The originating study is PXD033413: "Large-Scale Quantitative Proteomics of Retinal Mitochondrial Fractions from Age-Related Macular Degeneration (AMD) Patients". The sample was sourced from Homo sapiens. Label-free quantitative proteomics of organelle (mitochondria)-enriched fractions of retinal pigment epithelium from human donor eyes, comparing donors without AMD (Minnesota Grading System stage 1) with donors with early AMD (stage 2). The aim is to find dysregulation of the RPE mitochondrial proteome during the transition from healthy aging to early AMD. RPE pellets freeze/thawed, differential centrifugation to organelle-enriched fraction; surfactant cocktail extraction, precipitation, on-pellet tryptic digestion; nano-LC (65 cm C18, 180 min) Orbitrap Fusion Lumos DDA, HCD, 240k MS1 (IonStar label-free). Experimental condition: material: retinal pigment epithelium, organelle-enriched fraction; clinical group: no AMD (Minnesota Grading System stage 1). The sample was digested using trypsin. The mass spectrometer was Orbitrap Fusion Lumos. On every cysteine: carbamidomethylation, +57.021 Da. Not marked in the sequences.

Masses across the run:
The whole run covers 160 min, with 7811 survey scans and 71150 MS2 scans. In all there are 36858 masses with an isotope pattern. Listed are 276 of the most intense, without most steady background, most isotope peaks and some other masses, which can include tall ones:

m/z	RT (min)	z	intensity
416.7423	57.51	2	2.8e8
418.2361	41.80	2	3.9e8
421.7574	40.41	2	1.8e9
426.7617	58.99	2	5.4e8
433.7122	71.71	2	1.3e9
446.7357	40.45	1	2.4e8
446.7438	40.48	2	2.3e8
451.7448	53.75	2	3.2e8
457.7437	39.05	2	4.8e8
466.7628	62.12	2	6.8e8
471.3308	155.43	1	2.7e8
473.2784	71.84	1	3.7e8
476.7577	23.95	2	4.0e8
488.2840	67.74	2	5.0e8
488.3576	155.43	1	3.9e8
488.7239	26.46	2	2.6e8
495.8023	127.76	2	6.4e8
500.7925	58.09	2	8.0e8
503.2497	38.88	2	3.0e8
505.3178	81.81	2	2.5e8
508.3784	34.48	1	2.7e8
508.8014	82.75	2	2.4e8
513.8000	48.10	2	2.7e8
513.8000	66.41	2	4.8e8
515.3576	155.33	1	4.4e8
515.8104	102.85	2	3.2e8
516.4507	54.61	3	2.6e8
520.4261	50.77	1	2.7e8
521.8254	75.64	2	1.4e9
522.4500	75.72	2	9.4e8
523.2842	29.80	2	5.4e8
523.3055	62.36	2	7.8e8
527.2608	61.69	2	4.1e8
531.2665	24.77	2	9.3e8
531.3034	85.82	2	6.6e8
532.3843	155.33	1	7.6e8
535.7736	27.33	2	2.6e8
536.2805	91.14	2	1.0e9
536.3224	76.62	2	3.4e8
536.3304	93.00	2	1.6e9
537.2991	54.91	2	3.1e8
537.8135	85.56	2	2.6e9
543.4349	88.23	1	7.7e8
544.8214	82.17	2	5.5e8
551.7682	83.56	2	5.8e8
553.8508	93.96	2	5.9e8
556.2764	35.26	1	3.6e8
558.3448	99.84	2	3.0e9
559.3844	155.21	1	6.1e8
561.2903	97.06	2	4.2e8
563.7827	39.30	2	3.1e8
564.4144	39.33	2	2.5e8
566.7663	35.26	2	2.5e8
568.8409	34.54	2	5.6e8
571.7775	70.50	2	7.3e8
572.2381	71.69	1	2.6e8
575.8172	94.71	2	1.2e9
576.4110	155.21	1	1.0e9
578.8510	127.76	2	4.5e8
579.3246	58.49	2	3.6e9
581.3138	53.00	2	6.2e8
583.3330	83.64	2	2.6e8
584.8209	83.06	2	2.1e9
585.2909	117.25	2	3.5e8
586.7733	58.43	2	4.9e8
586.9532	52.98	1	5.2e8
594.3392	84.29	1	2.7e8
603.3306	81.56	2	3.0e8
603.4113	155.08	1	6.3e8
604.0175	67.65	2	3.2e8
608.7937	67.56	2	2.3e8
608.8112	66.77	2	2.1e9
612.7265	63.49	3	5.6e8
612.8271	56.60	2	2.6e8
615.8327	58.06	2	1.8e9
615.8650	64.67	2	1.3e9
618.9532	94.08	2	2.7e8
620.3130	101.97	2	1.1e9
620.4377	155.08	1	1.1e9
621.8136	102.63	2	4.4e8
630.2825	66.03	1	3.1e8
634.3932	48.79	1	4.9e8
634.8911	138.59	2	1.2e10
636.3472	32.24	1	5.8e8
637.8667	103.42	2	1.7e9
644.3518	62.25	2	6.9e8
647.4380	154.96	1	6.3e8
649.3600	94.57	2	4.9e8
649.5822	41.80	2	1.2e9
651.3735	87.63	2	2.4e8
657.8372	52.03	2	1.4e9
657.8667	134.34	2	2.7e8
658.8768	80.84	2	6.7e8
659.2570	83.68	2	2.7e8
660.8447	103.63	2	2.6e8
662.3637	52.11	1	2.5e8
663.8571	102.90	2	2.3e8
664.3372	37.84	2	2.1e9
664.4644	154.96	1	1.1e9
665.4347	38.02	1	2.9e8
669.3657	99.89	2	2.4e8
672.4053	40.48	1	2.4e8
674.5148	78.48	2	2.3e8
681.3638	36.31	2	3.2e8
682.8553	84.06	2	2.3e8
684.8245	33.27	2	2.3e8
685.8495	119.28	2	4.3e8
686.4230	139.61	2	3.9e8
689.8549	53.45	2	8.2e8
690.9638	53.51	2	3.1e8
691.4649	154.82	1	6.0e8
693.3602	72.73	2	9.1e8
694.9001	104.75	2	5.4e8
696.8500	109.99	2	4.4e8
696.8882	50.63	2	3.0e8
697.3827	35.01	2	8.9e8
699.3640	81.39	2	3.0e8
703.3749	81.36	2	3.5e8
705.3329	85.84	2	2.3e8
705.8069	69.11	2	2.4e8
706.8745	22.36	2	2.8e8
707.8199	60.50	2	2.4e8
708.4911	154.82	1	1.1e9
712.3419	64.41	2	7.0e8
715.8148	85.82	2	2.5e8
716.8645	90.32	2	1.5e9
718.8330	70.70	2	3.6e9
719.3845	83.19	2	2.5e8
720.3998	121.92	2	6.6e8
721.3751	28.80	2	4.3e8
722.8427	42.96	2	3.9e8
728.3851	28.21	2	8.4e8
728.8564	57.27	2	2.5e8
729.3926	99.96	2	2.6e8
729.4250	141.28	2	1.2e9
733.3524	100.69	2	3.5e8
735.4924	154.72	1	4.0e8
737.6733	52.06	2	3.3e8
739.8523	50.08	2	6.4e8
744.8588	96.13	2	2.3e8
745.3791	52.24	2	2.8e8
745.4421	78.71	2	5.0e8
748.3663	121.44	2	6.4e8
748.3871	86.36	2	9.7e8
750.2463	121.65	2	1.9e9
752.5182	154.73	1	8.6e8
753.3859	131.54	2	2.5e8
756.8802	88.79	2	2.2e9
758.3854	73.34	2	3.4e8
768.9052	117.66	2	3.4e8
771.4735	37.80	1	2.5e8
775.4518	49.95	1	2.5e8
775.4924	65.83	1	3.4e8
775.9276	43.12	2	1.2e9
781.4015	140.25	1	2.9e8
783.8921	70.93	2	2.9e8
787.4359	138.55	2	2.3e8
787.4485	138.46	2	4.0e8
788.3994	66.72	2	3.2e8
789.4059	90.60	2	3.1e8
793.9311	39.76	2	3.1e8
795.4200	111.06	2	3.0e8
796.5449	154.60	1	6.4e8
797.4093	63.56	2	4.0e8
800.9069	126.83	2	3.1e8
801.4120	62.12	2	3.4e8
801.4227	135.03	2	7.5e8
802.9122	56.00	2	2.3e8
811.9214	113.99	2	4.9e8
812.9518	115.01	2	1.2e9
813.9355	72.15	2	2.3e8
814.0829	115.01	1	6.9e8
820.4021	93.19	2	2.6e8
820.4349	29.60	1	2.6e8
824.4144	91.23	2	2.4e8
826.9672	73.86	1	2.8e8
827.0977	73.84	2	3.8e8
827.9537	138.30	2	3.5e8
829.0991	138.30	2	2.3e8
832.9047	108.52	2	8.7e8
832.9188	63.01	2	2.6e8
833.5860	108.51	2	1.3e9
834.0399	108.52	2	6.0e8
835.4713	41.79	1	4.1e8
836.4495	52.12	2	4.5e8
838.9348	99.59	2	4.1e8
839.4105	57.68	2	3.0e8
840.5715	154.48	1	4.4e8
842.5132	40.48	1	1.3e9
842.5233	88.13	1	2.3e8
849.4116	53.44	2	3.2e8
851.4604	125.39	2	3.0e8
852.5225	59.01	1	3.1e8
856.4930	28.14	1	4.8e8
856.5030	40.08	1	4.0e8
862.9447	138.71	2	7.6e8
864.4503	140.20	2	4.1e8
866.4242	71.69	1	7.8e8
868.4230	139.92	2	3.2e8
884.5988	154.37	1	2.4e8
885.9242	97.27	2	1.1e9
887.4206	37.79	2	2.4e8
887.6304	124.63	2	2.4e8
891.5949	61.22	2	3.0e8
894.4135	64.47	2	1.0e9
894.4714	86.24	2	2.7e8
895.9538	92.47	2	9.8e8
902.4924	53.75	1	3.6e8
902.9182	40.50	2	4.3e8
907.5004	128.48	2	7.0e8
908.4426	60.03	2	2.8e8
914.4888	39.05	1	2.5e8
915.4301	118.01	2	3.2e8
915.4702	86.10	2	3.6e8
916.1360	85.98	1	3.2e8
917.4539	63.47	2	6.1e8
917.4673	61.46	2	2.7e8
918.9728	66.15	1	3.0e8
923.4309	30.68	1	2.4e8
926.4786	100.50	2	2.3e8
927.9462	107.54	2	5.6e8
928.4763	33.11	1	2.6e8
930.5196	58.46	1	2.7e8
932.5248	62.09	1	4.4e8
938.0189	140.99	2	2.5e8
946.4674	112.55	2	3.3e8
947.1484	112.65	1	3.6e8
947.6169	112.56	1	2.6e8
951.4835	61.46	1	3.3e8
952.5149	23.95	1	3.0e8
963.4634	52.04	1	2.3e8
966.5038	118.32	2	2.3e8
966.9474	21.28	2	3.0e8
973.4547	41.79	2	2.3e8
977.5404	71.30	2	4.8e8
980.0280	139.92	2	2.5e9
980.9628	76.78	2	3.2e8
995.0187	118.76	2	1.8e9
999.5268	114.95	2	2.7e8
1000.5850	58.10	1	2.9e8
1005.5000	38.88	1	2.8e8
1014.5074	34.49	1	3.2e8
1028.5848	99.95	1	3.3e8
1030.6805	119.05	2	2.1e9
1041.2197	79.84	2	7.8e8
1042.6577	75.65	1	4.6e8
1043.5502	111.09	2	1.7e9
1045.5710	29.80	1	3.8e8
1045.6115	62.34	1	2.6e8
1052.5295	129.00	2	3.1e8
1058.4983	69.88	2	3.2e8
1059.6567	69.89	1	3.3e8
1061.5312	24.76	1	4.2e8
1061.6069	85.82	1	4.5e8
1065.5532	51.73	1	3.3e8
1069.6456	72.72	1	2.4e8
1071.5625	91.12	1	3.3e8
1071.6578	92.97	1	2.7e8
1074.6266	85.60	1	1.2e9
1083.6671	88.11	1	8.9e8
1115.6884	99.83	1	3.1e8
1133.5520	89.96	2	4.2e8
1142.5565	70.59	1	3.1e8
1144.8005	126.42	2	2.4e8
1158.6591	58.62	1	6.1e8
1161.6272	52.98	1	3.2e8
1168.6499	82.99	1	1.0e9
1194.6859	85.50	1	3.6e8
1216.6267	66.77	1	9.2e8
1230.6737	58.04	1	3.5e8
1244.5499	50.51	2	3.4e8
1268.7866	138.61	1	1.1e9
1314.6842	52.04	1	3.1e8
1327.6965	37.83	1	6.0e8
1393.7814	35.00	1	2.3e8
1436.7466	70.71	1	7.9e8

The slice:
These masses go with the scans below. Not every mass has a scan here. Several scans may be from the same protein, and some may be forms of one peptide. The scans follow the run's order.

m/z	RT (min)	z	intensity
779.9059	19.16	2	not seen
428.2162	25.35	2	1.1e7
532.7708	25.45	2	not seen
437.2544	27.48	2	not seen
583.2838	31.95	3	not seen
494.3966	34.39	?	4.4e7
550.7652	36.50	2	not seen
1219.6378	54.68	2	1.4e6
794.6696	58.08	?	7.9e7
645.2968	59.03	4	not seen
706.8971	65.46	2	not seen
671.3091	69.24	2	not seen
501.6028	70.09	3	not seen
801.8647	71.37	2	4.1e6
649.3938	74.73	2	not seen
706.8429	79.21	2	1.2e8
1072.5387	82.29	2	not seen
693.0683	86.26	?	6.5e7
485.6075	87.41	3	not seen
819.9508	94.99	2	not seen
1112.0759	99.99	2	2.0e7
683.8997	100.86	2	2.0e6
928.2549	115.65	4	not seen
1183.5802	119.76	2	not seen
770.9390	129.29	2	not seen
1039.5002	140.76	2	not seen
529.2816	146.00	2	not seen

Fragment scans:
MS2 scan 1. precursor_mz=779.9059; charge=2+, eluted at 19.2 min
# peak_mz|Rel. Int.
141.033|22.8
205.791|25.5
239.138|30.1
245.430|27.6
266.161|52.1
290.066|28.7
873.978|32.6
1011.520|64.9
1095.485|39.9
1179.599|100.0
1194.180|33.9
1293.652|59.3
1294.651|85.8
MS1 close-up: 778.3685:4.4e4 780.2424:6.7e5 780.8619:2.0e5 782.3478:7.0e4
Likeliest peptide: HKNPAPPEGKPSSGR, 60%; alternatively anything else, 40%
Protein: BLOC-1-related complex subunit 6 (BORCS6, Q96GS4), if the peptide is right
Ions assigned: b2 at 266.161, y10 at 1011.520, y12 at 1179.599, y13 at 1293.652, y13 M+1 at 1294.651

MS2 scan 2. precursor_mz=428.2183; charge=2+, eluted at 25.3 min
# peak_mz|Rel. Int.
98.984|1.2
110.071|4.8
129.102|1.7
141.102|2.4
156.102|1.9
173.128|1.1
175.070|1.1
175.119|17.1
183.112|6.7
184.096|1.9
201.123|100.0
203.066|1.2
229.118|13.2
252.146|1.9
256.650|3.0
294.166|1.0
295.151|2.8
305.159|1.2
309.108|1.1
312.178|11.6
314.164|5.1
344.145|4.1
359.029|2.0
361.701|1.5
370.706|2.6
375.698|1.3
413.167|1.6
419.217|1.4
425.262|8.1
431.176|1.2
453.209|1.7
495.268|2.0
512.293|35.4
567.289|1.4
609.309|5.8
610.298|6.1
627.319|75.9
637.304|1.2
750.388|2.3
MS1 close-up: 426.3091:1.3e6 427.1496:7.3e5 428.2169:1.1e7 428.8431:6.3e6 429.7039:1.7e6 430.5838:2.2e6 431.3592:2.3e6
Likeliest peptide: DLDSLHR, 99%
Protein: Thioredoxin domain-containing protein 5 (TXNDC5, Q8NBS9)
Ions assigned: immonium H at 110.071, DS-CO internal at 175.070, y1 at 175.119, a2 at 201.123, DS internal at 203.066, b2 at 229.118, y4^2 at 256.650, y2-H2O at 294.166, y2-NH3 at 295.151, y5-H2O^2 at 305.159, y2 at 312.178, y5^2 at 314.164, b3 at 344.145, y6-H2O^2 at 361.701, y6^2 at 370.706, b4-H2O at 413.167, prec-H2O^2 at 419.217, y3 at 425.262, b4 at 431.176, DSLH internal at 453.209, y4-NH3 at 495.268, y4 at 512.293, y5-H2O at 609.309, y5-NH3 at 610.298, y5 at 627.319

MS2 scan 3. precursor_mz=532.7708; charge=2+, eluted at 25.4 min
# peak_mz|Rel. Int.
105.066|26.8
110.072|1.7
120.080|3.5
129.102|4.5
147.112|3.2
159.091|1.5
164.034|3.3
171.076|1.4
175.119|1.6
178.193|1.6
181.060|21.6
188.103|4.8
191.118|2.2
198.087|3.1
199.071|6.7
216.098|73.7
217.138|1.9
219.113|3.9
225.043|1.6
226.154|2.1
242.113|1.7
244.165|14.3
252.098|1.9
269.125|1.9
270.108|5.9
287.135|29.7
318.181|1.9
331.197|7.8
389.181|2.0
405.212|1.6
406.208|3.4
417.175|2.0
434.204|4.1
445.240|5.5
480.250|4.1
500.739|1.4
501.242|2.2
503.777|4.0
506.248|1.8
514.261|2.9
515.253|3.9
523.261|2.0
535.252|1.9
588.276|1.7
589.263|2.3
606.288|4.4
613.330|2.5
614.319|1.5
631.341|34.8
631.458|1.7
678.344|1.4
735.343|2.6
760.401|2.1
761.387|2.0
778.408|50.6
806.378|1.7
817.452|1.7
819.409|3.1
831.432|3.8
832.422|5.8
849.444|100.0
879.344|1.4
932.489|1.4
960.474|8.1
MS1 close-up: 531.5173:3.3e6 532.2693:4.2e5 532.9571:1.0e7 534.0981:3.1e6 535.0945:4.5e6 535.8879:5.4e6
Likeliest peptide: SQAFVSNSPK, 99%
Protein: Inactive phospholipase D5 (PLD5, Q8N7P1)
Ions assigned: immonium F at 120.080, y1-H2O at 129.102, y1 at 147.112, a2 at 188.103, AF-CO internal at 191.118, b2-H2O at 198.087, b2-NH3 at 199.071, b2 at 216.098, AF internal at 219.113, y2-H2O at 226.154, y2 at 244.165, b3-H2O at 269.125, b3-NH3 at 270.108, b3 at 287.135, AFV internal at 318.181, y3 at 331.197, AFVS internal at 405.212, a4 at 406.208, b4-NH3 at 417.175, b4 at 434.204, y4 at 445.240, y9-H2O^2 at 480.250, y5-H2O at 514.261, y6-H2O at 613.330, y6-NH3 at 614.319, y6 at 631.341, y7-H2O at 760.401, y7-NH3 at 761.387, y7 at 778.408, y8-H2O at 831.432, y8-NH3 at 832.422, y8 at 849.444, y9-NH3 at 960.474

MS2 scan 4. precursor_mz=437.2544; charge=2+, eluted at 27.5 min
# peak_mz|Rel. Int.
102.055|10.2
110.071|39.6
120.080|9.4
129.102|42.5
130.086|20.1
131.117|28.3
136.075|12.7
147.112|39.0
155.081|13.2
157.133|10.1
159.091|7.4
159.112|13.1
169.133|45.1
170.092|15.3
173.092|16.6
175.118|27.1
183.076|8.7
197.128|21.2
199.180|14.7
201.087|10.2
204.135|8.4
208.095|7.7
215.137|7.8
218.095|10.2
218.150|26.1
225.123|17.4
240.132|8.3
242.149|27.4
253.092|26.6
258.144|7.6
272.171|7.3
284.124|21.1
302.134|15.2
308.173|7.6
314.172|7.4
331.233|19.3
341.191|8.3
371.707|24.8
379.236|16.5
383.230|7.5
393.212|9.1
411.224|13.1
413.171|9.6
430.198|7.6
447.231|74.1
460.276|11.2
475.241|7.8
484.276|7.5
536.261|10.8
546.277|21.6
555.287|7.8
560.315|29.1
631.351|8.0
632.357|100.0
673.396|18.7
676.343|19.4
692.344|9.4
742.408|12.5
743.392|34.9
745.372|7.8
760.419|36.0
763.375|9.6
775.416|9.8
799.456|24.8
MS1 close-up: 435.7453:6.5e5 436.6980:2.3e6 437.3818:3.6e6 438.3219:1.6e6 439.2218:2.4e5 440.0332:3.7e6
Likeliest peptide: IQATEIAK, 99%
Protein: DnaJ homolog subfamily C member 25 (DNAJC25, Q9H1X3)
Ions assigned: immonium E at 102.055, y1-H2O at 129.102, y1-NH3 at 130.086, y1 at 147.112, y2 at 218.150, b2-NH3 at 225.123, b2 at 242.149, ATE-H2O internal at 284.124, ATE internal at 302.134, y6-NH3^2 at 308.173, EIA internal at 314.172, y3 at 331.233, y7-H2O^2 at 371.707, y4 at 460.276, y6 at 632.357, y7-H2O at 742.408, y7-NH3 at 743.392, y7 at 760.419

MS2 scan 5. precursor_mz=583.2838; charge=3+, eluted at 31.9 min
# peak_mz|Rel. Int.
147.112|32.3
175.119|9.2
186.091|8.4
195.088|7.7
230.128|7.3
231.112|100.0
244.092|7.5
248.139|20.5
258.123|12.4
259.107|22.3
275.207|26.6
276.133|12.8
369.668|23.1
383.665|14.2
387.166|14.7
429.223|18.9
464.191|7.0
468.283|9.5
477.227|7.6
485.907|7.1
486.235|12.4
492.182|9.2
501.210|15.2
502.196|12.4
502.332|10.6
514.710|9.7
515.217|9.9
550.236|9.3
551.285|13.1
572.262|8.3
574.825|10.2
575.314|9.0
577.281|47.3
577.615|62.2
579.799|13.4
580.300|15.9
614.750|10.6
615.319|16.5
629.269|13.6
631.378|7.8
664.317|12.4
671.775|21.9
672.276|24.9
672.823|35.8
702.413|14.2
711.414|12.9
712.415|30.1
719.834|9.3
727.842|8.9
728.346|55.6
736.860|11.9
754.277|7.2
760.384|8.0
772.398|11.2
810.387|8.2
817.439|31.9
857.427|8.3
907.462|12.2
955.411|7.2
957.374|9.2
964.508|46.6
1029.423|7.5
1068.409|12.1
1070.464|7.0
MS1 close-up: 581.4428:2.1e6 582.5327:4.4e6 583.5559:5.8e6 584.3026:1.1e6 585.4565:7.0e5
Likeliest peptide: QFQDAGHFDAENIKK, 99%
Protein: Spectrin alpha chain, non-erythrocytic 1 (SPTAN1, Q13813)
Ions assigned: y1 at 147.112, GH internal at 195.088, QD internal at 244.092, a2 at 248.139, b2-H2O at 258.123, b2-NH3 at 259.107, y2 at 275.207, b2 at 276.133, b7-H2O^2 at 383.665, b3-NH3 at 387.166, b4-H2O at 501.210, b4-NH3 at 502.196, y4 at 502.332, b9-H2O^2 at 514.710, b9-H2O^2 M+1 at 515.217, b10-H2O^2 at 550.236, y9^2 at 551.285, prec-H2O^3 at 577.281, prec-NH3^3 at 577.615, y10^2 at 579.799, y10^2 M+1 at 580.300, b11-H2O^2 at 614.750, y11^2 at 615.319, b6-H2O at 629.269, y5 at 631.378, y12-NH3^2 at 664.317, b12-H2O^2 at 671.775, b12-NH3^2 at 672.276, y12^2 at 672.823, y6 at 702.413, y13-H2O^2 at 727.842, y13-NH3^2 at 728.346, y13^2 at 736.860, y14^2 at 810.387, y7 at 817.439, y8 at 964.508

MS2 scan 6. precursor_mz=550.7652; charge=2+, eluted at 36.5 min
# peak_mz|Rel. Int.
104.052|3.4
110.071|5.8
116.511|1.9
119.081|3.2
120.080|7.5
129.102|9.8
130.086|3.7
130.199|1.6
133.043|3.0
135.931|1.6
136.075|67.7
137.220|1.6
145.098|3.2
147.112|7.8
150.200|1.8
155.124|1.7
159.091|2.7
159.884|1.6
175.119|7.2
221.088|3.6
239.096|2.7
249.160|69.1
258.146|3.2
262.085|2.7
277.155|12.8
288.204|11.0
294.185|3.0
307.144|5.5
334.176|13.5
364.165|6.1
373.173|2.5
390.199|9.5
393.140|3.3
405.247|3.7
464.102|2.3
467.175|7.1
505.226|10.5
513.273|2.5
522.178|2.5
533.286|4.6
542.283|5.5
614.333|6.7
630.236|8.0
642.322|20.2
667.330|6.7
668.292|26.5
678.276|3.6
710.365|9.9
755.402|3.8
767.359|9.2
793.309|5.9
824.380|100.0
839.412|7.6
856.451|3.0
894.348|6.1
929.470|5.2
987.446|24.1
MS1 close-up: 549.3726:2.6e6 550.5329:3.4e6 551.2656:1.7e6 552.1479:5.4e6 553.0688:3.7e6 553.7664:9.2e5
Likeliest peptide: LYGVYDNEK, 99%
Protein: Inactive phospholipase D5 (PLD5, Q8N7P1)
Ions assigned: y1-H2O at 129.102, y1-NH3 at 130.086, immonium Y at 136.075, y1 at 147.112, a2 at 249.160, y2-H2O at 258.146, b2 at 277.155, b3 at 334.176, y3-NH3 at 373.173, y3 at 390.199, YDN internal at 393.140, y4 at 505.226, y5 at 668.292, y6 at 767.359, y7 at 824.380, y8 at 987.446

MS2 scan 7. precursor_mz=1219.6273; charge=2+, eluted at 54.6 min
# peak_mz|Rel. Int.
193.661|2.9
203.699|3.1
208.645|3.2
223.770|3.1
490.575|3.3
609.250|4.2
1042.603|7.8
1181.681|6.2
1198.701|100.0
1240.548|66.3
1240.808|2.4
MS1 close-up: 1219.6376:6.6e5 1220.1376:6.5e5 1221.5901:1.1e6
Likeliest peptide: VSEHSGGRDLDSLHRFVLSQAK, 60%; alternatively anything else, 40%
Protein: Thioredoxin domain-containing protein 5 (TXNDC5, Q8NBS9), if the peptide is right
Ions assigned: y10-NH3 at 1181.681, y10 at 1198.701, b12 at 1240.548

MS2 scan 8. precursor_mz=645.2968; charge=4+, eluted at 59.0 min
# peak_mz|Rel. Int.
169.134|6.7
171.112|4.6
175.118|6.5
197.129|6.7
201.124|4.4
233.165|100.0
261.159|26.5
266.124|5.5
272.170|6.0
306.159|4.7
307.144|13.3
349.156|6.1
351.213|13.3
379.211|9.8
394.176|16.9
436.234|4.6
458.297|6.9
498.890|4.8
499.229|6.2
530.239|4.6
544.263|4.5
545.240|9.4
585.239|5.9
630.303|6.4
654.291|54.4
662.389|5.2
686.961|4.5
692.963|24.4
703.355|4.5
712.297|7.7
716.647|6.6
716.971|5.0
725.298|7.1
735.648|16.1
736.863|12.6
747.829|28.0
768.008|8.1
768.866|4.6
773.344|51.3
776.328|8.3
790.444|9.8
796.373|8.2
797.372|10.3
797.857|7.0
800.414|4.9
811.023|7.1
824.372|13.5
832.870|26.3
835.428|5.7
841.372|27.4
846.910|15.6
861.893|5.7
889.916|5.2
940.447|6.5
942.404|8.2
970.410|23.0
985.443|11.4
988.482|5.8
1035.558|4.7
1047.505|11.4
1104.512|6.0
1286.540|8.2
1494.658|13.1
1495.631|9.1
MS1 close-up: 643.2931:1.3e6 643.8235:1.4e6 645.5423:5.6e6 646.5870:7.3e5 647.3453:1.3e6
Likeliest peptide: FIIGAHGCEVPVEDREDPYSCK, 99%
Protein: UDP-GalNAc:beta-1,3-N-acetylgalactosaminyltransferase 2 (B3GALNT2, Q8NCR0)
Ions assigned: VP-CO internal at 169.134, IG internal at 171.112, VP internal at 197.129, a2 at 233.165, b2 at 261.159, GAH internal at 266.124, y2 at 307.144, IGAH internal at 379.211, y3 at 394.176, y12^3 at 498.890, y12^3 M+1 at 499.229, y5 at 654.291, y17^3 at 692.963, y18^3 at 716.647, y19^3 at 735.648, y12^2 at 747.829, y20^3 at 773.344, y13^2 at 797.372, y14^2 at 861.893, y16^2 at 970.410, y12 at 1494.658

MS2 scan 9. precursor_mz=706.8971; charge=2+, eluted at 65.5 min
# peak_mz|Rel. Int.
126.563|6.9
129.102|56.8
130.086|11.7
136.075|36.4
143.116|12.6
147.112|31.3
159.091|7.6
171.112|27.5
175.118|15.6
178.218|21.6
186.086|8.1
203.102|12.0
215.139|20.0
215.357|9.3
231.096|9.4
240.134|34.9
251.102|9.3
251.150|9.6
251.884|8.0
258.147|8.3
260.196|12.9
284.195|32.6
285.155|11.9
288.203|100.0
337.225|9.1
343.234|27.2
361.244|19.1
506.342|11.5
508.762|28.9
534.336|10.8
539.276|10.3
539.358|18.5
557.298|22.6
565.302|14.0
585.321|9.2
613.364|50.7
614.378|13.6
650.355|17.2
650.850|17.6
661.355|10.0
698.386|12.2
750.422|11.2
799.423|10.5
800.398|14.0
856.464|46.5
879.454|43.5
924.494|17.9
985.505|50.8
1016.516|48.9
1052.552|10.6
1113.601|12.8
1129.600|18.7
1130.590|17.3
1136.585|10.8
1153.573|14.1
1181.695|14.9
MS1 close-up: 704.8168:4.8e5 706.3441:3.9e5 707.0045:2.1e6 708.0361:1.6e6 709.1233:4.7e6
Likeliest peptide: IGILHENFQTLK, 99%
Protein: Cytoplasmic dynein 1 light intermediate chain 1 (DYNC1LI1, Q9Y6G9)
Ions assigned: y1-H2O at 129.102, y1-NH3 at 130.086, a2 at 143.116, y1 at 147.112, b2 at 171.112, y2 at 260.196, b3 at 284.195, y3-H2O at 343.234, y3 at 361.244, a5 at 506.342, y8^2 at 508.762, b5 at 534.336, y9^2 at 565.302, y11^2 at 650.355, prec-NH3^2 at 698.386, y6 at 750.422, y7 at 879.454, b8 at 924.494, y8 at 1016.516, b9 at 1052.552, y9 at 1129.600
Likely also present: VAEKEGWPLDIR [z=2] - y1 at 175.118, y2 at 288.203, y5 at 613.364, y7 at 856.464, y8 at 985.505, y9 at 1113.601

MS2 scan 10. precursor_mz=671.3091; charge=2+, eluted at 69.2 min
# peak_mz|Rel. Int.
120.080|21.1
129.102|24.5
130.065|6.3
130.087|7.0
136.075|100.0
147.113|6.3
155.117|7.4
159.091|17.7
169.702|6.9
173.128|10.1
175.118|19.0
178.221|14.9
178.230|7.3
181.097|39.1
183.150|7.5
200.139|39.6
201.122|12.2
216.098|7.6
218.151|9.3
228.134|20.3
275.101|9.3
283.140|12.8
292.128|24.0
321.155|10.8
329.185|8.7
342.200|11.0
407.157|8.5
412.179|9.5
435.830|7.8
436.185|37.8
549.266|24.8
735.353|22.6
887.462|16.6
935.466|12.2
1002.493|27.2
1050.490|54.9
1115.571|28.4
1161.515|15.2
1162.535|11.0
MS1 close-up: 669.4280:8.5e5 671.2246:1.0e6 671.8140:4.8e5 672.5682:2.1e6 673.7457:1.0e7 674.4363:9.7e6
Likeliest peptide: YQDSLWLCEK, 99%
Protein: UDP-GalNAc:beta-1,3-N-acetylgalactosaminyltransferase 2 (B3GALNT2, Q8NCR0)
Ions assigned: y1-H2O at 129.102, y1-NH3 at 130.087, immonium Y at 136.075, y1 at 147.113, immonium W at 159.091, SL-CO internal at 173.128, SL internal at 201.122, b2-NH3 at 275.101, b2 at 292.128, b3 at 407.157, y3 at 436.185, y4 at 549.266, y5 at 735.353, y7 at 935.466, y8 at 1050.490, y9-NH3 at 1161.515

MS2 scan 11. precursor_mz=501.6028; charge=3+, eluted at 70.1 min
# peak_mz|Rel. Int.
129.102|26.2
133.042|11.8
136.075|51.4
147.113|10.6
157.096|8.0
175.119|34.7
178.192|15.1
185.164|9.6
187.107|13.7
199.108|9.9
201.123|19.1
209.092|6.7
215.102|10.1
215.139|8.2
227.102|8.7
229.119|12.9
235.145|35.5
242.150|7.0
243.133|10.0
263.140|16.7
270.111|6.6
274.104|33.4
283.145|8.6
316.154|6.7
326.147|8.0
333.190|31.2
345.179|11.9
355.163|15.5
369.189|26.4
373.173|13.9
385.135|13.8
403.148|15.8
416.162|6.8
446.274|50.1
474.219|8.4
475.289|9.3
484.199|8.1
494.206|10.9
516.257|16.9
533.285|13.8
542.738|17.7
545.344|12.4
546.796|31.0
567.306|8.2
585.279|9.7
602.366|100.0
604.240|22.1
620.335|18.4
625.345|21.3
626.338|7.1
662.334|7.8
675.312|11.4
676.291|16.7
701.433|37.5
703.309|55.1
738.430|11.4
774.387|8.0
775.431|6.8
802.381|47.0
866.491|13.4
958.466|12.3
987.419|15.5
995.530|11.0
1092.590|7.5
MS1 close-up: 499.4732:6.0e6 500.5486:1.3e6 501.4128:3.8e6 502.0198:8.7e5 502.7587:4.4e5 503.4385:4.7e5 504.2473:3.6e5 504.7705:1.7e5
Likeliest peptide: STHYDVVVGVLSAR, 99%
Protein: UDP-GalNAc:beta-1,3-N-acetylgalactosaminyltransferase 2 (B3GALNT2, Q8NCR0)
Ions assigned: VG-CO internal at 129.102, immonium Y at 136.075, VG internal at 157.096, y1 at 175.119, DV-CO internal at 187.107, LS internal at 201.123, DV internal at 215.102, b3 at 326.147, y3 at 333.190, y4 at 446.274, y5 at 545.344, y6 at 602.366, b5 at 604.240, a6 at 675.312, y7 at 701.433, b6 at 703.309, a7 at 774.387, b7 at 802.381, b9 at 958.466

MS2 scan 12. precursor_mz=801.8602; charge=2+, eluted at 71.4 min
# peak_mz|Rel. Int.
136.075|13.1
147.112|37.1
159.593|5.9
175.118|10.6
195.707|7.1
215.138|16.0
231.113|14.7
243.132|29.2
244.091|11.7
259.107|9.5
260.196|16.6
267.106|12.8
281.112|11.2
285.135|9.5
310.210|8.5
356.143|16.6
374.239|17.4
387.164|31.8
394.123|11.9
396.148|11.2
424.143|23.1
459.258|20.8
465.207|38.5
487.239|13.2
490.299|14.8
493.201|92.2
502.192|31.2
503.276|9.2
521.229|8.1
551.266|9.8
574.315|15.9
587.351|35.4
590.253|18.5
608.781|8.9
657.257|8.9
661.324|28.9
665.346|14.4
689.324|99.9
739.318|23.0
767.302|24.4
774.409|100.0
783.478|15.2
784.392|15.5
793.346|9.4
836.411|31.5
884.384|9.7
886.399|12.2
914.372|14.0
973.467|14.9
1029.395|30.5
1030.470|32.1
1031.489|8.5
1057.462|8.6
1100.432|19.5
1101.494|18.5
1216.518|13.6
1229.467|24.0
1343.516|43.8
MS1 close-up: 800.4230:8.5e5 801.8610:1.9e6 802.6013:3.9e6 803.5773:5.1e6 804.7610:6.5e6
Likeliest peptide: (pyro)-QFQDAGHFDAENIK, 99%
Protein: Spectrin alpha chain, non-erythrocytic 1 (SPTAN1, Q13813)
Ions assigned: y1 at 147.112, a2 at 231.113, DAG internal at 244.091, b2 at 259.107, y2 at 260.196, y3 at 374.239, b3 at 387.164, y8^2 at 487.239, b4 at 502.192, y4 at 503.276, y10^2 at 551.266, y5 at 574.315, y11^2 at 608.781, b7 at 767.302, prec-NH3^2 at 793.346, y7 at 836.411, b8 at 914.372, y8 at 973.467, b9 at 1029.395, y9 at 1030.470, b10 at 1100.432, b11 at 1229.467, b12 at 1343.516

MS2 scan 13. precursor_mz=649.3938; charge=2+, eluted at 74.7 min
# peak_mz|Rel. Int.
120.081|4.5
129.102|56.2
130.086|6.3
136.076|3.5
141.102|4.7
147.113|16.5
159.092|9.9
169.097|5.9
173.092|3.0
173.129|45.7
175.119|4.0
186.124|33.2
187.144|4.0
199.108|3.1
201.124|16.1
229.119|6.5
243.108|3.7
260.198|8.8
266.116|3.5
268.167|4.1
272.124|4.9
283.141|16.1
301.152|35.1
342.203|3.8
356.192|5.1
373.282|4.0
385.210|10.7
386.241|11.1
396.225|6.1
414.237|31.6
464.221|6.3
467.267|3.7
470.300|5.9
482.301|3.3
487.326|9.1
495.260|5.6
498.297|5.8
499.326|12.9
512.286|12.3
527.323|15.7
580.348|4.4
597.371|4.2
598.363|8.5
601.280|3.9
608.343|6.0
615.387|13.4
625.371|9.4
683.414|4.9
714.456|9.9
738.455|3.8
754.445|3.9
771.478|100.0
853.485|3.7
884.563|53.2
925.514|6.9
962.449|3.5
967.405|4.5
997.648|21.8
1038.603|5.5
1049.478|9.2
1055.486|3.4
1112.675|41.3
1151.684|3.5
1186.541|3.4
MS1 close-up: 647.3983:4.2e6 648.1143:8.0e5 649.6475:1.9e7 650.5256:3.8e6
Likeliest peptide: GKDLIGVQNLLK, 99%
Protein: Spectrin alpha chain, non-erythrocytic 1 (SPTAN1, Q13813)
Ions assigned: y1-H2O at 129.102, y1-NH3 at 130.086, y1 at 147.113, b2-NH3 at 169.097, b2 at 186.124, DL-CO internal at 201.124, DL internal at 229.119, QN internal at 243.108, y2 at 260.198, b3-H2O at 283.141, b3 at 301.152, DLI internal at 342.203, QNL internal at 356.192, y3 at 373.282, y7^2 at 386.241, b4-H2O at 396.225, b4 at 414.237, y4-NH3 at 470.300, y4 at 487.326, y9^2 at 499.326, b5 at 527.323, y5-NH3 at 598.363, y5 at 615.387, b7 at 683.414, y6 at 714.456, y7-NH3 at 754.445, y7 at 771.478, y8 at 884.563, b9 at 925.514, y9 at 997.648, b10 at 1038.603, y10 at 1112.675, b11 at 1151.684

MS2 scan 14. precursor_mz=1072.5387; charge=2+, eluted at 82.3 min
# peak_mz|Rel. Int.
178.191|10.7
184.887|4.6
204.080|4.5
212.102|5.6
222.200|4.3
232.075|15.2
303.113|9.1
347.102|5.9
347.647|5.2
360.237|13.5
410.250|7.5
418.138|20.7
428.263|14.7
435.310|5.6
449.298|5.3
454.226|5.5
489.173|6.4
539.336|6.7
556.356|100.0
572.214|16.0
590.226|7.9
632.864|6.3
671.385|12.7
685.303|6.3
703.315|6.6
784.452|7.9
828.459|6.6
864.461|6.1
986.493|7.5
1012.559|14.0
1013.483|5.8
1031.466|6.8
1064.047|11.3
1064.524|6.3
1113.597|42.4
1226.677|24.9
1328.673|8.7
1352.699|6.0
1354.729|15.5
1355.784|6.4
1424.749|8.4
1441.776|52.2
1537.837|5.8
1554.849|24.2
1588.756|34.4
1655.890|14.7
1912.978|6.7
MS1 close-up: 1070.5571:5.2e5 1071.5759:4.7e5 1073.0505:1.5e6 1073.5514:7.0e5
Likeliest peptide: none found

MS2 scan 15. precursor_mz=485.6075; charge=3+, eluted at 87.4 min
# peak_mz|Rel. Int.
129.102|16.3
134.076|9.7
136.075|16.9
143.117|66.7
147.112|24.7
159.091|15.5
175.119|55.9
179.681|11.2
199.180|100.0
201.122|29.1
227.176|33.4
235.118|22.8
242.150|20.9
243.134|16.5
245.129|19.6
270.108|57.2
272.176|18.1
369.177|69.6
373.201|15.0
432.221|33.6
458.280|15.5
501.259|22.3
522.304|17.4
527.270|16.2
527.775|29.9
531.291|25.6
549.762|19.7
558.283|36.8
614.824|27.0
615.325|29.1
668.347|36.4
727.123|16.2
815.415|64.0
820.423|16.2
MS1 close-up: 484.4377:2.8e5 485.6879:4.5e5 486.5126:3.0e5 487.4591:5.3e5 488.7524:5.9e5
Likeliest peptide: LLINSVFHVGAER, 99%
Protein: Protein Aster-A (GRAMD1A, Q96CP6)
Ions assigned: y1 at 175.119, a2 at 199.180, b2 at 227.176, y4 at 432.221, y9^2 at 501.259, y5 at 531.291, y10-NH3^2 at 549.762, y10^2 at 558.283, y11^2 at 614.824, y11^2 M+1 at 615.325, y6 at 668.347, y7 at 815.415

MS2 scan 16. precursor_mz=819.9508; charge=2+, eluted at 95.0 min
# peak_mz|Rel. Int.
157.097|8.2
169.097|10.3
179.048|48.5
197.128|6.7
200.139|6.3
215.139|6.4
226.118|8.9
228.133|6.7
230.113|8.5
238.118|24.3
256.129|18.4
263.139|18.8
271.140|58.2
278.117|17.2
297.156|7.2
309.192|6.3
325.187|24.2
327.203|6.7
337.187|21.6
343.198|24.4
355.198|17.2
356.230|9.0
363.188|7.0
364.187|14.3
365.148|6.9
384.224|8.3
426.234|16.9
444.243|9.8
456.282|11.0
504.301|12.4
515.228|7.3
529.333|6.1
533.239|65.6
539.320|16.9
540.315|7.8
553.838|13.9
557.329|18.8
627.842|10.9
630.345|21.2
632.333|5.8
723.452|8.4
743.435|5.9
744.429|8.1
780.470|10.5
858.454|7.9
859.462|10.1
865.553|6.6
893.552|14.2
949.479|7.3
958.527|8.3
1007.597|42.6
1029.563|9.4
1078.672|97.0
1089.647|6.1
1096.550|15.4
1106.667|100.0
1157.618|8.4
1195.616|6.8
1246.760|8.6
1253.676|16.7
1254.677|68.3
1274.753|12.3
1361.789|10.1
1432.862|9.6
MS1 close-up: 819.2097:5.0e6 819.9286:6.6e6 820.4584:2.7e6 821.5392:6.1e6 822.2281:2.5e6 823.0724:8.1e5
Likeliest peptide: RPLVASVGLNVPASVC, 99%
Protein: Cytochrome b-c1 complex subunit Rieske, mitochondrial (UQCRFS1, P47985) (or a close relative)
Ions assigned: y1 at 179.048, PAS-H2O internal at 238.118, PAS internal at 256.129, y2 at 278.117, LNV internal at 327.203, VPAS internal at 355.198, y3 at 365.148, VGLN internal at 384.224, b10^2 at 504.301, y5-H2O at 515.228, y5 at 533.239, b11^2 at 553.838, b7 at 723.452, b8 at 780.470, b9 at 893.552, b10 at 1007.597, a11 at 1078.672, b11-NH3 at 1089.647, b11 at 1106.667, a13 at 1246.760, b13 at 1274.753, b14 at 1361.789

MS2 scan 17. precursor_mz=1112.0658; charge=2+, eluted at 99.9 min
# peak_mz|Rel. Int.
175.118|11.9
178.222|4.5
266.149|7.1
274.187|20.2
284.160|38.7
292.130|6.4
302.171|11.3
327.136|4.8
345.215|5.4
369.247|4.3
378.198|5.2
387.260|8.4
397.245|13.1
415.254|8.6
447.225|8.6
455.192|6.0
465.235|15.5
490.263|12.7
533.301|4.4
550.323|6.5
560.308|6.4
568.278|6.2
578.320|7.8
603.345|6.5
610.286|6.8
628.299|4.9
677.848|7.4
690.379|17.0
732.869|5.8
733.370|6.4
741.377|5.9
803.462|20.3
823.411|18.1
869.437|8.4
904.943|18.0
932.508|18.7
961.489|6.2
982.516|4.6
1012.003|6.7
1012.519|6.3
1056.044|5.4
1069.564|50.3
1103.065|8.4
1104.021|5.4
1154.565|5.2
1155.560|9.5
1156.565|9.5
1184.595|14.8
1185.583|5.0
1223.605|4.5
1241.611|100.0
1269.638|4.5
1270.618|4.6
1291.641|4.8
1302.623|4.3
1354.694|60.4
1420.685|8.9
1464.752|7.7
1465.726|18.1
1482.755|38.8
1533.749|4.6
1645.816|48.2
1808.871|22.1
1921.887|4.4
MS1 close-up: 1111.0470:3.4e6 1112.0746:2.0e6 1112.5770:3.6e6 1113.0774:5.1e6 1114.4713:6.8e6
Likeliest peptide: ISTLYYQLGDHELSLSEVR, 99%
Protein: DnaJ homolog subfamily C member 3 (DNAJC3, Q13217)
Ions assigned: y1 at 175.118, y2 at 274.187, b3-H2O at 284.160, YQ internal at 292.130, b3 at 302.171, YY internal at 327.136, a4 at 387.260, b4-H2O at 397.245, b4 at 415.254, YYQ internal at 455.192, STLY internal at 465.235, y4 at 490.263, a5 at 550.323, b5-H2O at 560.308, LYYQ internal at 568.278, b5 at 578.320, y5 at 603.345, y12^2 at 677.848, y6 at 690.379, y13-H2O^2 at 732.869, y13-NH3^2 at 733.370, b6 at 741.377, y7 at 803.462, y14^2 at 823.411, b7 at 869.437, y15^2 at 904.943, y8 at 932.508, y16^2 at 961.489, b8 at 982.516, y17^2 at 1012.003, y9 at 1069.564, prec-H2O^2 at 1103.065, b10 at 1154.565, y10 at 1184.595, y11-H2O at 1223.605, y11 at 1241.611, b11 at 1291.641, y12 at 1354.694, b12 at 1420.685, y13-H2O at 1464.752, y13-NH3 at 1465.726, y13 at 1482.755, b13 at 1533.749, y14 at 1645.816, y15 at 1808.871

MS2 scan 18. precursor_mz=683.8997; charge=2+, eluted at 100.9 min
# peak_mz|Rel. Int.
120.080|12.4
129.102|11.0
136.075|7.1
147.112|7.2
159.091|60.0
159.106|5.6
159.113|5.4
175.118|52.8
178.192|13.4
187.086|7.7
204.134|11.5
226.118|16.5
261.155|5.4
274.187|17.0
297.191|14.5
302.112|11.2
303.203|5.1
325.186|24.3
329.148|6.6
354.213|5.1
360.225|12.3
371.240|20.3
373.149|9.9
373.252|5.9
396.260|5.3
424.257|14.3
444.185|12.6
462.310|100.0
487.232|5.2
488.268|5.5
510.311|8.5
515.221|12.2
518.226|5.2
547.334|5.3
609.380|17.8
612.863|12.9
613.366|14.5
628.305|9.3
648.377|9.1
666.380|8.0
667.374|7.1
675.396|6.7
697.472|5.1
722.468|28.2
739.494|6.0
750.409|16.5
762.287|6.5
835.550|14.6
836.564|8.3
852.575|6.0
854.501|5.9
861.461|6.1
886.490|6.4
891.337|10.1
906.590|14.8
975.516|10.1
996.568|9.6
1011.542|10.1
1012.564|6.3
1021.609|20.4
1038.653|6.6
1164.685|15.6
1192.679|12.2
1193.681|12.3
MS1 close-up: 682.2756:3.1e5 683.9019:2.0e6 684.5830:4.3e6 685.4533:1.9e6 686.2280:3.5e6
Likeliest peptide: AAWDALIVRPVR, 99%
Protein: ADP-dependent glucokinase (ADPGK, Q9BRR6)
Ions assigned: immonium W at 159.091, y1 at 175.118, y2 at 274.187, WD internal at 302.112, y3-NH3 at 354.213, y3 at 371.240, AWD internal at 373.149, b4 at 444.185, y8^2 at 462.310, a5 at 487.232, y4-NH3 at 510.311, b5 at 515.221, y5-NH3 at 609.380, y10^2 at 612.863, y10^2 M+1 at 613.366, b6 at 628.305, y11^2 at 648.377, prec-NH3^2 at 675.396, y6-NH3 at 722.468, y6 at 739.494, y7-NH3 at 835.550, y7 at 852.575, y8-NH3 at 906.590, b9 at 996.568, y9-NH3 at 1021.609, y9 at 1038.653, a11 at 1164.685, b11 at 1192.679, b11 M+1 at 1193.681

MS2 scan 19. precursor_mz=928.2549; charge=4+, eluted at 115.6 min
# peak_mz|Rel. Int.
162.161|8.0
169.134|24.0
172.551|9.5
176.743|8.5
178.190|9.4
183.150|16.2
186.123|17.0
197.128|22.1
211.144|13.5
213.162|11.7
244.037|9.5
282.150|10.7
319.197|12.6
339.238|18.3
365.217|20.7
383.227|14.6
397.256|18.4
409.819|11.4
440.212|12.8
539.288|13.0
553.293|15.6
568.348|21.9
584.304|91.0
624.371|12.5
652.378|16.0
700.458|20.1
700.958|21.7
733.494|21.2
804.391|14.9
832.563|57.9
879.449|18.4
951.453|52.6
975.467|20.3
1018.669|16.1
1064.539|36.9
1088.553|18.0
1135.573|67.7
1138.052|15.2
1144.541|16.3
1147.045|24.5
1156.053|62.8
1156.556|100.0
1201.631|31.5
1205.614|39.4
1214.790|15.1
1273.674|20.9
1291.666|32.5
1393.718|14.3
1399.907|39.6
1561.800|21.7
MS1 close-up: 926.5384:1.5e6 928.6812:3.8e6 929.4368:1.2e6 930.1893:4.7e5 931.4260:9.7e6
Likeliest peptide: GKPVSVPLKPLIAVPTTSGTGSETTGVAIFDYEHLK, 90%
Protein: Hydroxyacid-oxoacid transhydrogenase, mitochondrial (ADHFE1, Q8IWW8)
Ions assigned: PV-CO internal at 169.134, PL-CO internal at 183.150, b2 at 186.123, PV internal at 197.128, PL internal at 211.144, PLK internal at 339.238, b4-NH3 at 365.217, PVSV internal at 383.227, y3 at 397.256, b6 at 568.348, b14^2 at 700.458, b14^2 M+1 at 700.958, y6 at 804.391, y7 at 951.453, y8 at 1064.539, y9 at 1135.573, y22-H2O^2 at 1147.045, y22^2 at 1156.053, y22^2 M+1 at 1156.556, y23^2 at 1205.614, y11-H2O at 1273.674, y11 at 1291.666, y27-H2O^2 at 1393.718, b14 at 1399.907

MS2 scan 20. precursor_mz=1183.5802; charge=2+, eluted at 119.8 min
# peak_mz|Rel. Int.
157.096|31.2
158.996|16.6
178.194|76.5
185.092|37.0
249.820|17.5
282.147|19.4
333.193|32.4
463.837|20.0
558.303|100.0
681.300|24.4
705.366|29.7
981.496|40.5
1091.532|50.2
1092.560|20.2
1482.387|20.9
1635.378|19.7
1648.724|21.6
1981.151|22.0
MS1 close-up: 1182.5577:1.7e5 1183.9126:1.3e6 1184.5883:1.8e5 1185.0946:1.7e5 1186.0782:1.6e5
Likeliest peptide: SPPPACASGAGPADQLALFPQWK, 90%
Protein: UDP-GalNAc:beta-1,3-N-acetylgalactosaminyltransferase 2 (B3GALNT2, Q8NCR0)
Ions assigned: a2 at 157.096, b2 at 185.092, b3 at 282.147, y2 at 333.193, y4 at 558.303, b7 at 681.300, y5 at 705.366, y21^2 at 1091.532

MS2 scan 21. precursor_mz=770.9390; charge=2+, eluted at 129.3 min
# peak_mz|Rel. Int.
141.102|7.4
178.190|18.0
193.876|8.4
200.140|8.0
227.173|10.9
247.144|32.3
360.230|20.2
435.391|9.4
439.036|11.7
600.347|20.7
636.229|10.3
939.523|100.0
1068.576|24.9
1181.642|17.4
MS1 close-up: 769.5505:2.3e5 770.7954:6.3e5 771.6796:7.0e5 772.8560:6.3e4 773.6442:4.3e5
Likeliest peptide: VFLLEPELPGSALR, 90%
Protein: ADP-dependent glucokinase (ADPGK, Q9BRR6)
Ions assigned: b2 at 247.144, b3 at 360.230, y6 at 600.347, y9 at 939.523, y10 at 1068.576, y11 at 1181.642

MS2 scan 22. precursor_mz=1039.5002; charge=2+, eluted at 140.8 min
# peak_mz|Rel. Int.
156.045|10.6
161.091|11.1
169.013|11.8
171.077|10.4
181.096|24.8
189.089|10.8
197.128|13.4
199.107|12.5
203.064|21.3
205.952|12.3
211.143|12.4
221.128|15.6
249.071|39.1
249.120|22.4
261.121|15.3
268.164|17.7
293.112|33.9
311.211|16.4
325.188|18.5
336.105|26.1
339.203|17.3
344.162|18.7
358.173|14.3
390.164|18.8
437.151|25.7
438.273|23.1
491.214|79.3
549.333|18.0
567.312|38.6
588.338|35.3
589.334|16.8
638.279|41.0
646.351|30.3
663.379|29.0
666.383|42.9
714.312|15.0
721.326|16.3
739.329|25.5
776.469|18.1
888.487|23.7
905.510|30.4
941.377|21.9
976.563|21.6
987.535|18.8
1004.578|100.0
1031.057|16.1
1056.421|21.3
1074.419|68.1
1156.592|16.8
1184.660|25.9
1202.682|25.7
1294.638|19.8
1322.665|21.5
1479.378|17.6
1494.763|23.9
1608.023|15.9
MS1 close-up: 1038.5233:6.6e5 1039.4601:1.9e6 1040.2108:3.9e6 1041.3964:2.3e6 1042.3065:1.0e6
Likeliest peptide: LGPAPLNLEVPTYEFTSDD, 99%
Protein: Cytochrome b-c1 complex subunit Rieske, mitochondrial (UQCRFS1, P47985)
Ions assigned: PT-H2O internal at 181.096, VP internal at 197.128, PT internal at 199.107, SD internal at 203.064, PL internal at 211.143, y2 at 249.071, b3 at 268.164, YE internal at 293.112, PLN internal at 325.188, y3 at 336.105, b4 at 339.203, y4 at 437.151, PLNL internal at 438.273, PTYE internal at 491.214, b6 at 549.333, PLNLE internal at 567.312, PTYEF internal at 638.279, b7-NH3 at 646.351, b7 at 663.379, PLNLEV internal at 666.383, PTYEFT internal at 739.329, b8 at 776.469, b9-NH3 at 888.487, b9 at 905.510, b10-NH3 at 987.535, b10 at 1004.578, y9-H2O at 1056.421, y9 at 1074.419, b12-H2O at 1184.660, b12 at 1202.682, b14 at 1494.763

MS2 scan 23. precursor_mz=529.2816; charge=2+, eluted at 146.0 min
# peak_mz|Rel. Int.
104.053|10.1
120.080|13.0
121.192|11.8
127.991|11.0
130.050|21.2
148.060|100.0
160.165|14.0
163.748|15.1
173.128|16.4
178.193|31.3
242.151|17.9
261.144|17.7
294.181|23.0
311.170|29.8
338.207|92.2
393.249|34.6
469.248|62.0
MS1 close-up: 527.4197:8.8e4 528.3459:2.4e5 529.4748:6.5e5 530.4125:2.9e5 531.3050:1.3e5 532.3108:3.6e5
Likeliest peptide: (pyro)-QLLMLQSLE, 99%
Protein: AP-2 complex subunit sigma (AP2S1, P53680)
Ions assigned: immonium M at 104.053, y1-H2O at 130.050, y1 at 148.060, LQ internal at 242.151, y2 at 261.144, b3 at 338.207, b4 at 469.248

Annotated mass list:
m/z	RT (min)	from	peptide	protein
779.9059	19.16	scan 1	HKNPAPPEGKPSSGR (uncertain)	BORCS6, if the peptide is right
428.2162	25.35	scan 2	DLDSLHR	TXNDC5
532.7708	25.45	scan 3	SQAFVSNSPK	PLD5
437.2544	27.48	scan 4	IQATEIAK	DNAJC25
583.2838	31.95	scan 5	QFQDAGHFDAENIKK	SPTAN1
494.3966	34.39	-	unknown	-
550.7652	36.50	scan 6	LYGVYDNEK	PLD5
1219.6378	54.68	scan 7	VSEHSGGRDLDSLHRFVLSQAK (uncertain)	TXNDC5, if the peptide is right
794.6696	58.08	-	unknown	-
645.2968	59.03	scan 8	FIIGAHGCEVPVEDREDPYSCK	B3GALNT2
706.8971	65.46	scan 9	IGILHENFQTLK	DYNC1LI1
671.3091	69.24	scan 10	YQDSLWLCEK	B3GALNT2
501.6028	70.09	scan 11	STHYDVVVGVLSAR	B3GALNT2
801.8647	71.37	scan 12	(pyro)-QFQDAGHFDAENIK	SPTAN1
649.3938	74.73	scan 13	GKDLIGVQNLLK	SPTAN1
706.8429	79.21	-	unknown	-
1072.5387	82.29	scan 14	unknown	-
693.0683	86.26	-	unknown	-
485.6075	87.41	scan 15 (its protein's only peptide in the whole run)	LLINSVFHVGAER	GRAMD1A (rests on one peptide)
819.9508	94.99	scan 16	RPLVASVGLNVPASVC	UQCRFS1 (or a close relative)
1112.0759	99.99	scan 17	ISTLYYQLGDHELSLSEVR	DNAJC3
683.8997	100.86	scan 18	AAWDALIVRPVR	ADPGK
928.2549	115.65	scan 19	GKPVSVPLKPLIAVPTTSGTGSETTGVAIFDYEHLK	ADHFE1
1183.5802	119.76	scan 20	SPPPACASGAGPADQLALFPQWK	B3GALNT2
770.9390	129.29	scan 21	VFLLEPELPGSALR	ADPGK
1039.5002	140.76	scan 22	LGPAPLNLEVPTYEFTSDD	UQCRFS1
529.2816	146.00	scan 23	(pyro)-QLLMLQSLE	AP2S1

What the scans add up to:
- Scans 3 and 6: 2 peptides of Inactive phospholipase D5 (PLD5, Q8N7P1). These scans cover residues 287-295 and 306-315 of its 536 residues.
- Scans 5, 12 and 13: 3 peptides of Spectrin alpha chain, non-erythrocytic 1 (SPTAN1, Q13813). These scans cover residues 743-757 and 813-824 of its 2472 residues.
- Scans 8, 10, 11 and 20: 4 peptides of UDP-GalNAc:beta-1,3-N-acetylgalactosaminyltransferase 2 (B3GALNT2, Q8NCR0). These scans cover residues 25-61, 92-113 and 455-464 of its 500 residues.
- Scans 16 and 22: 2 peptides of Cytochrome b-c1 complex subunit Rieske, mitochondrial (UQCRFS1, P47985). These scans cover residues 62-77 and 251-269 of its 274 residues. 1 of the peptides could also come from a close relative.
- Scans 18 and 21: 2 peptides of ADP-dependent glucokinase (ADPGK, Q9BRR6). These scans cover residues 20-33 and 59-70 of its 497 residues.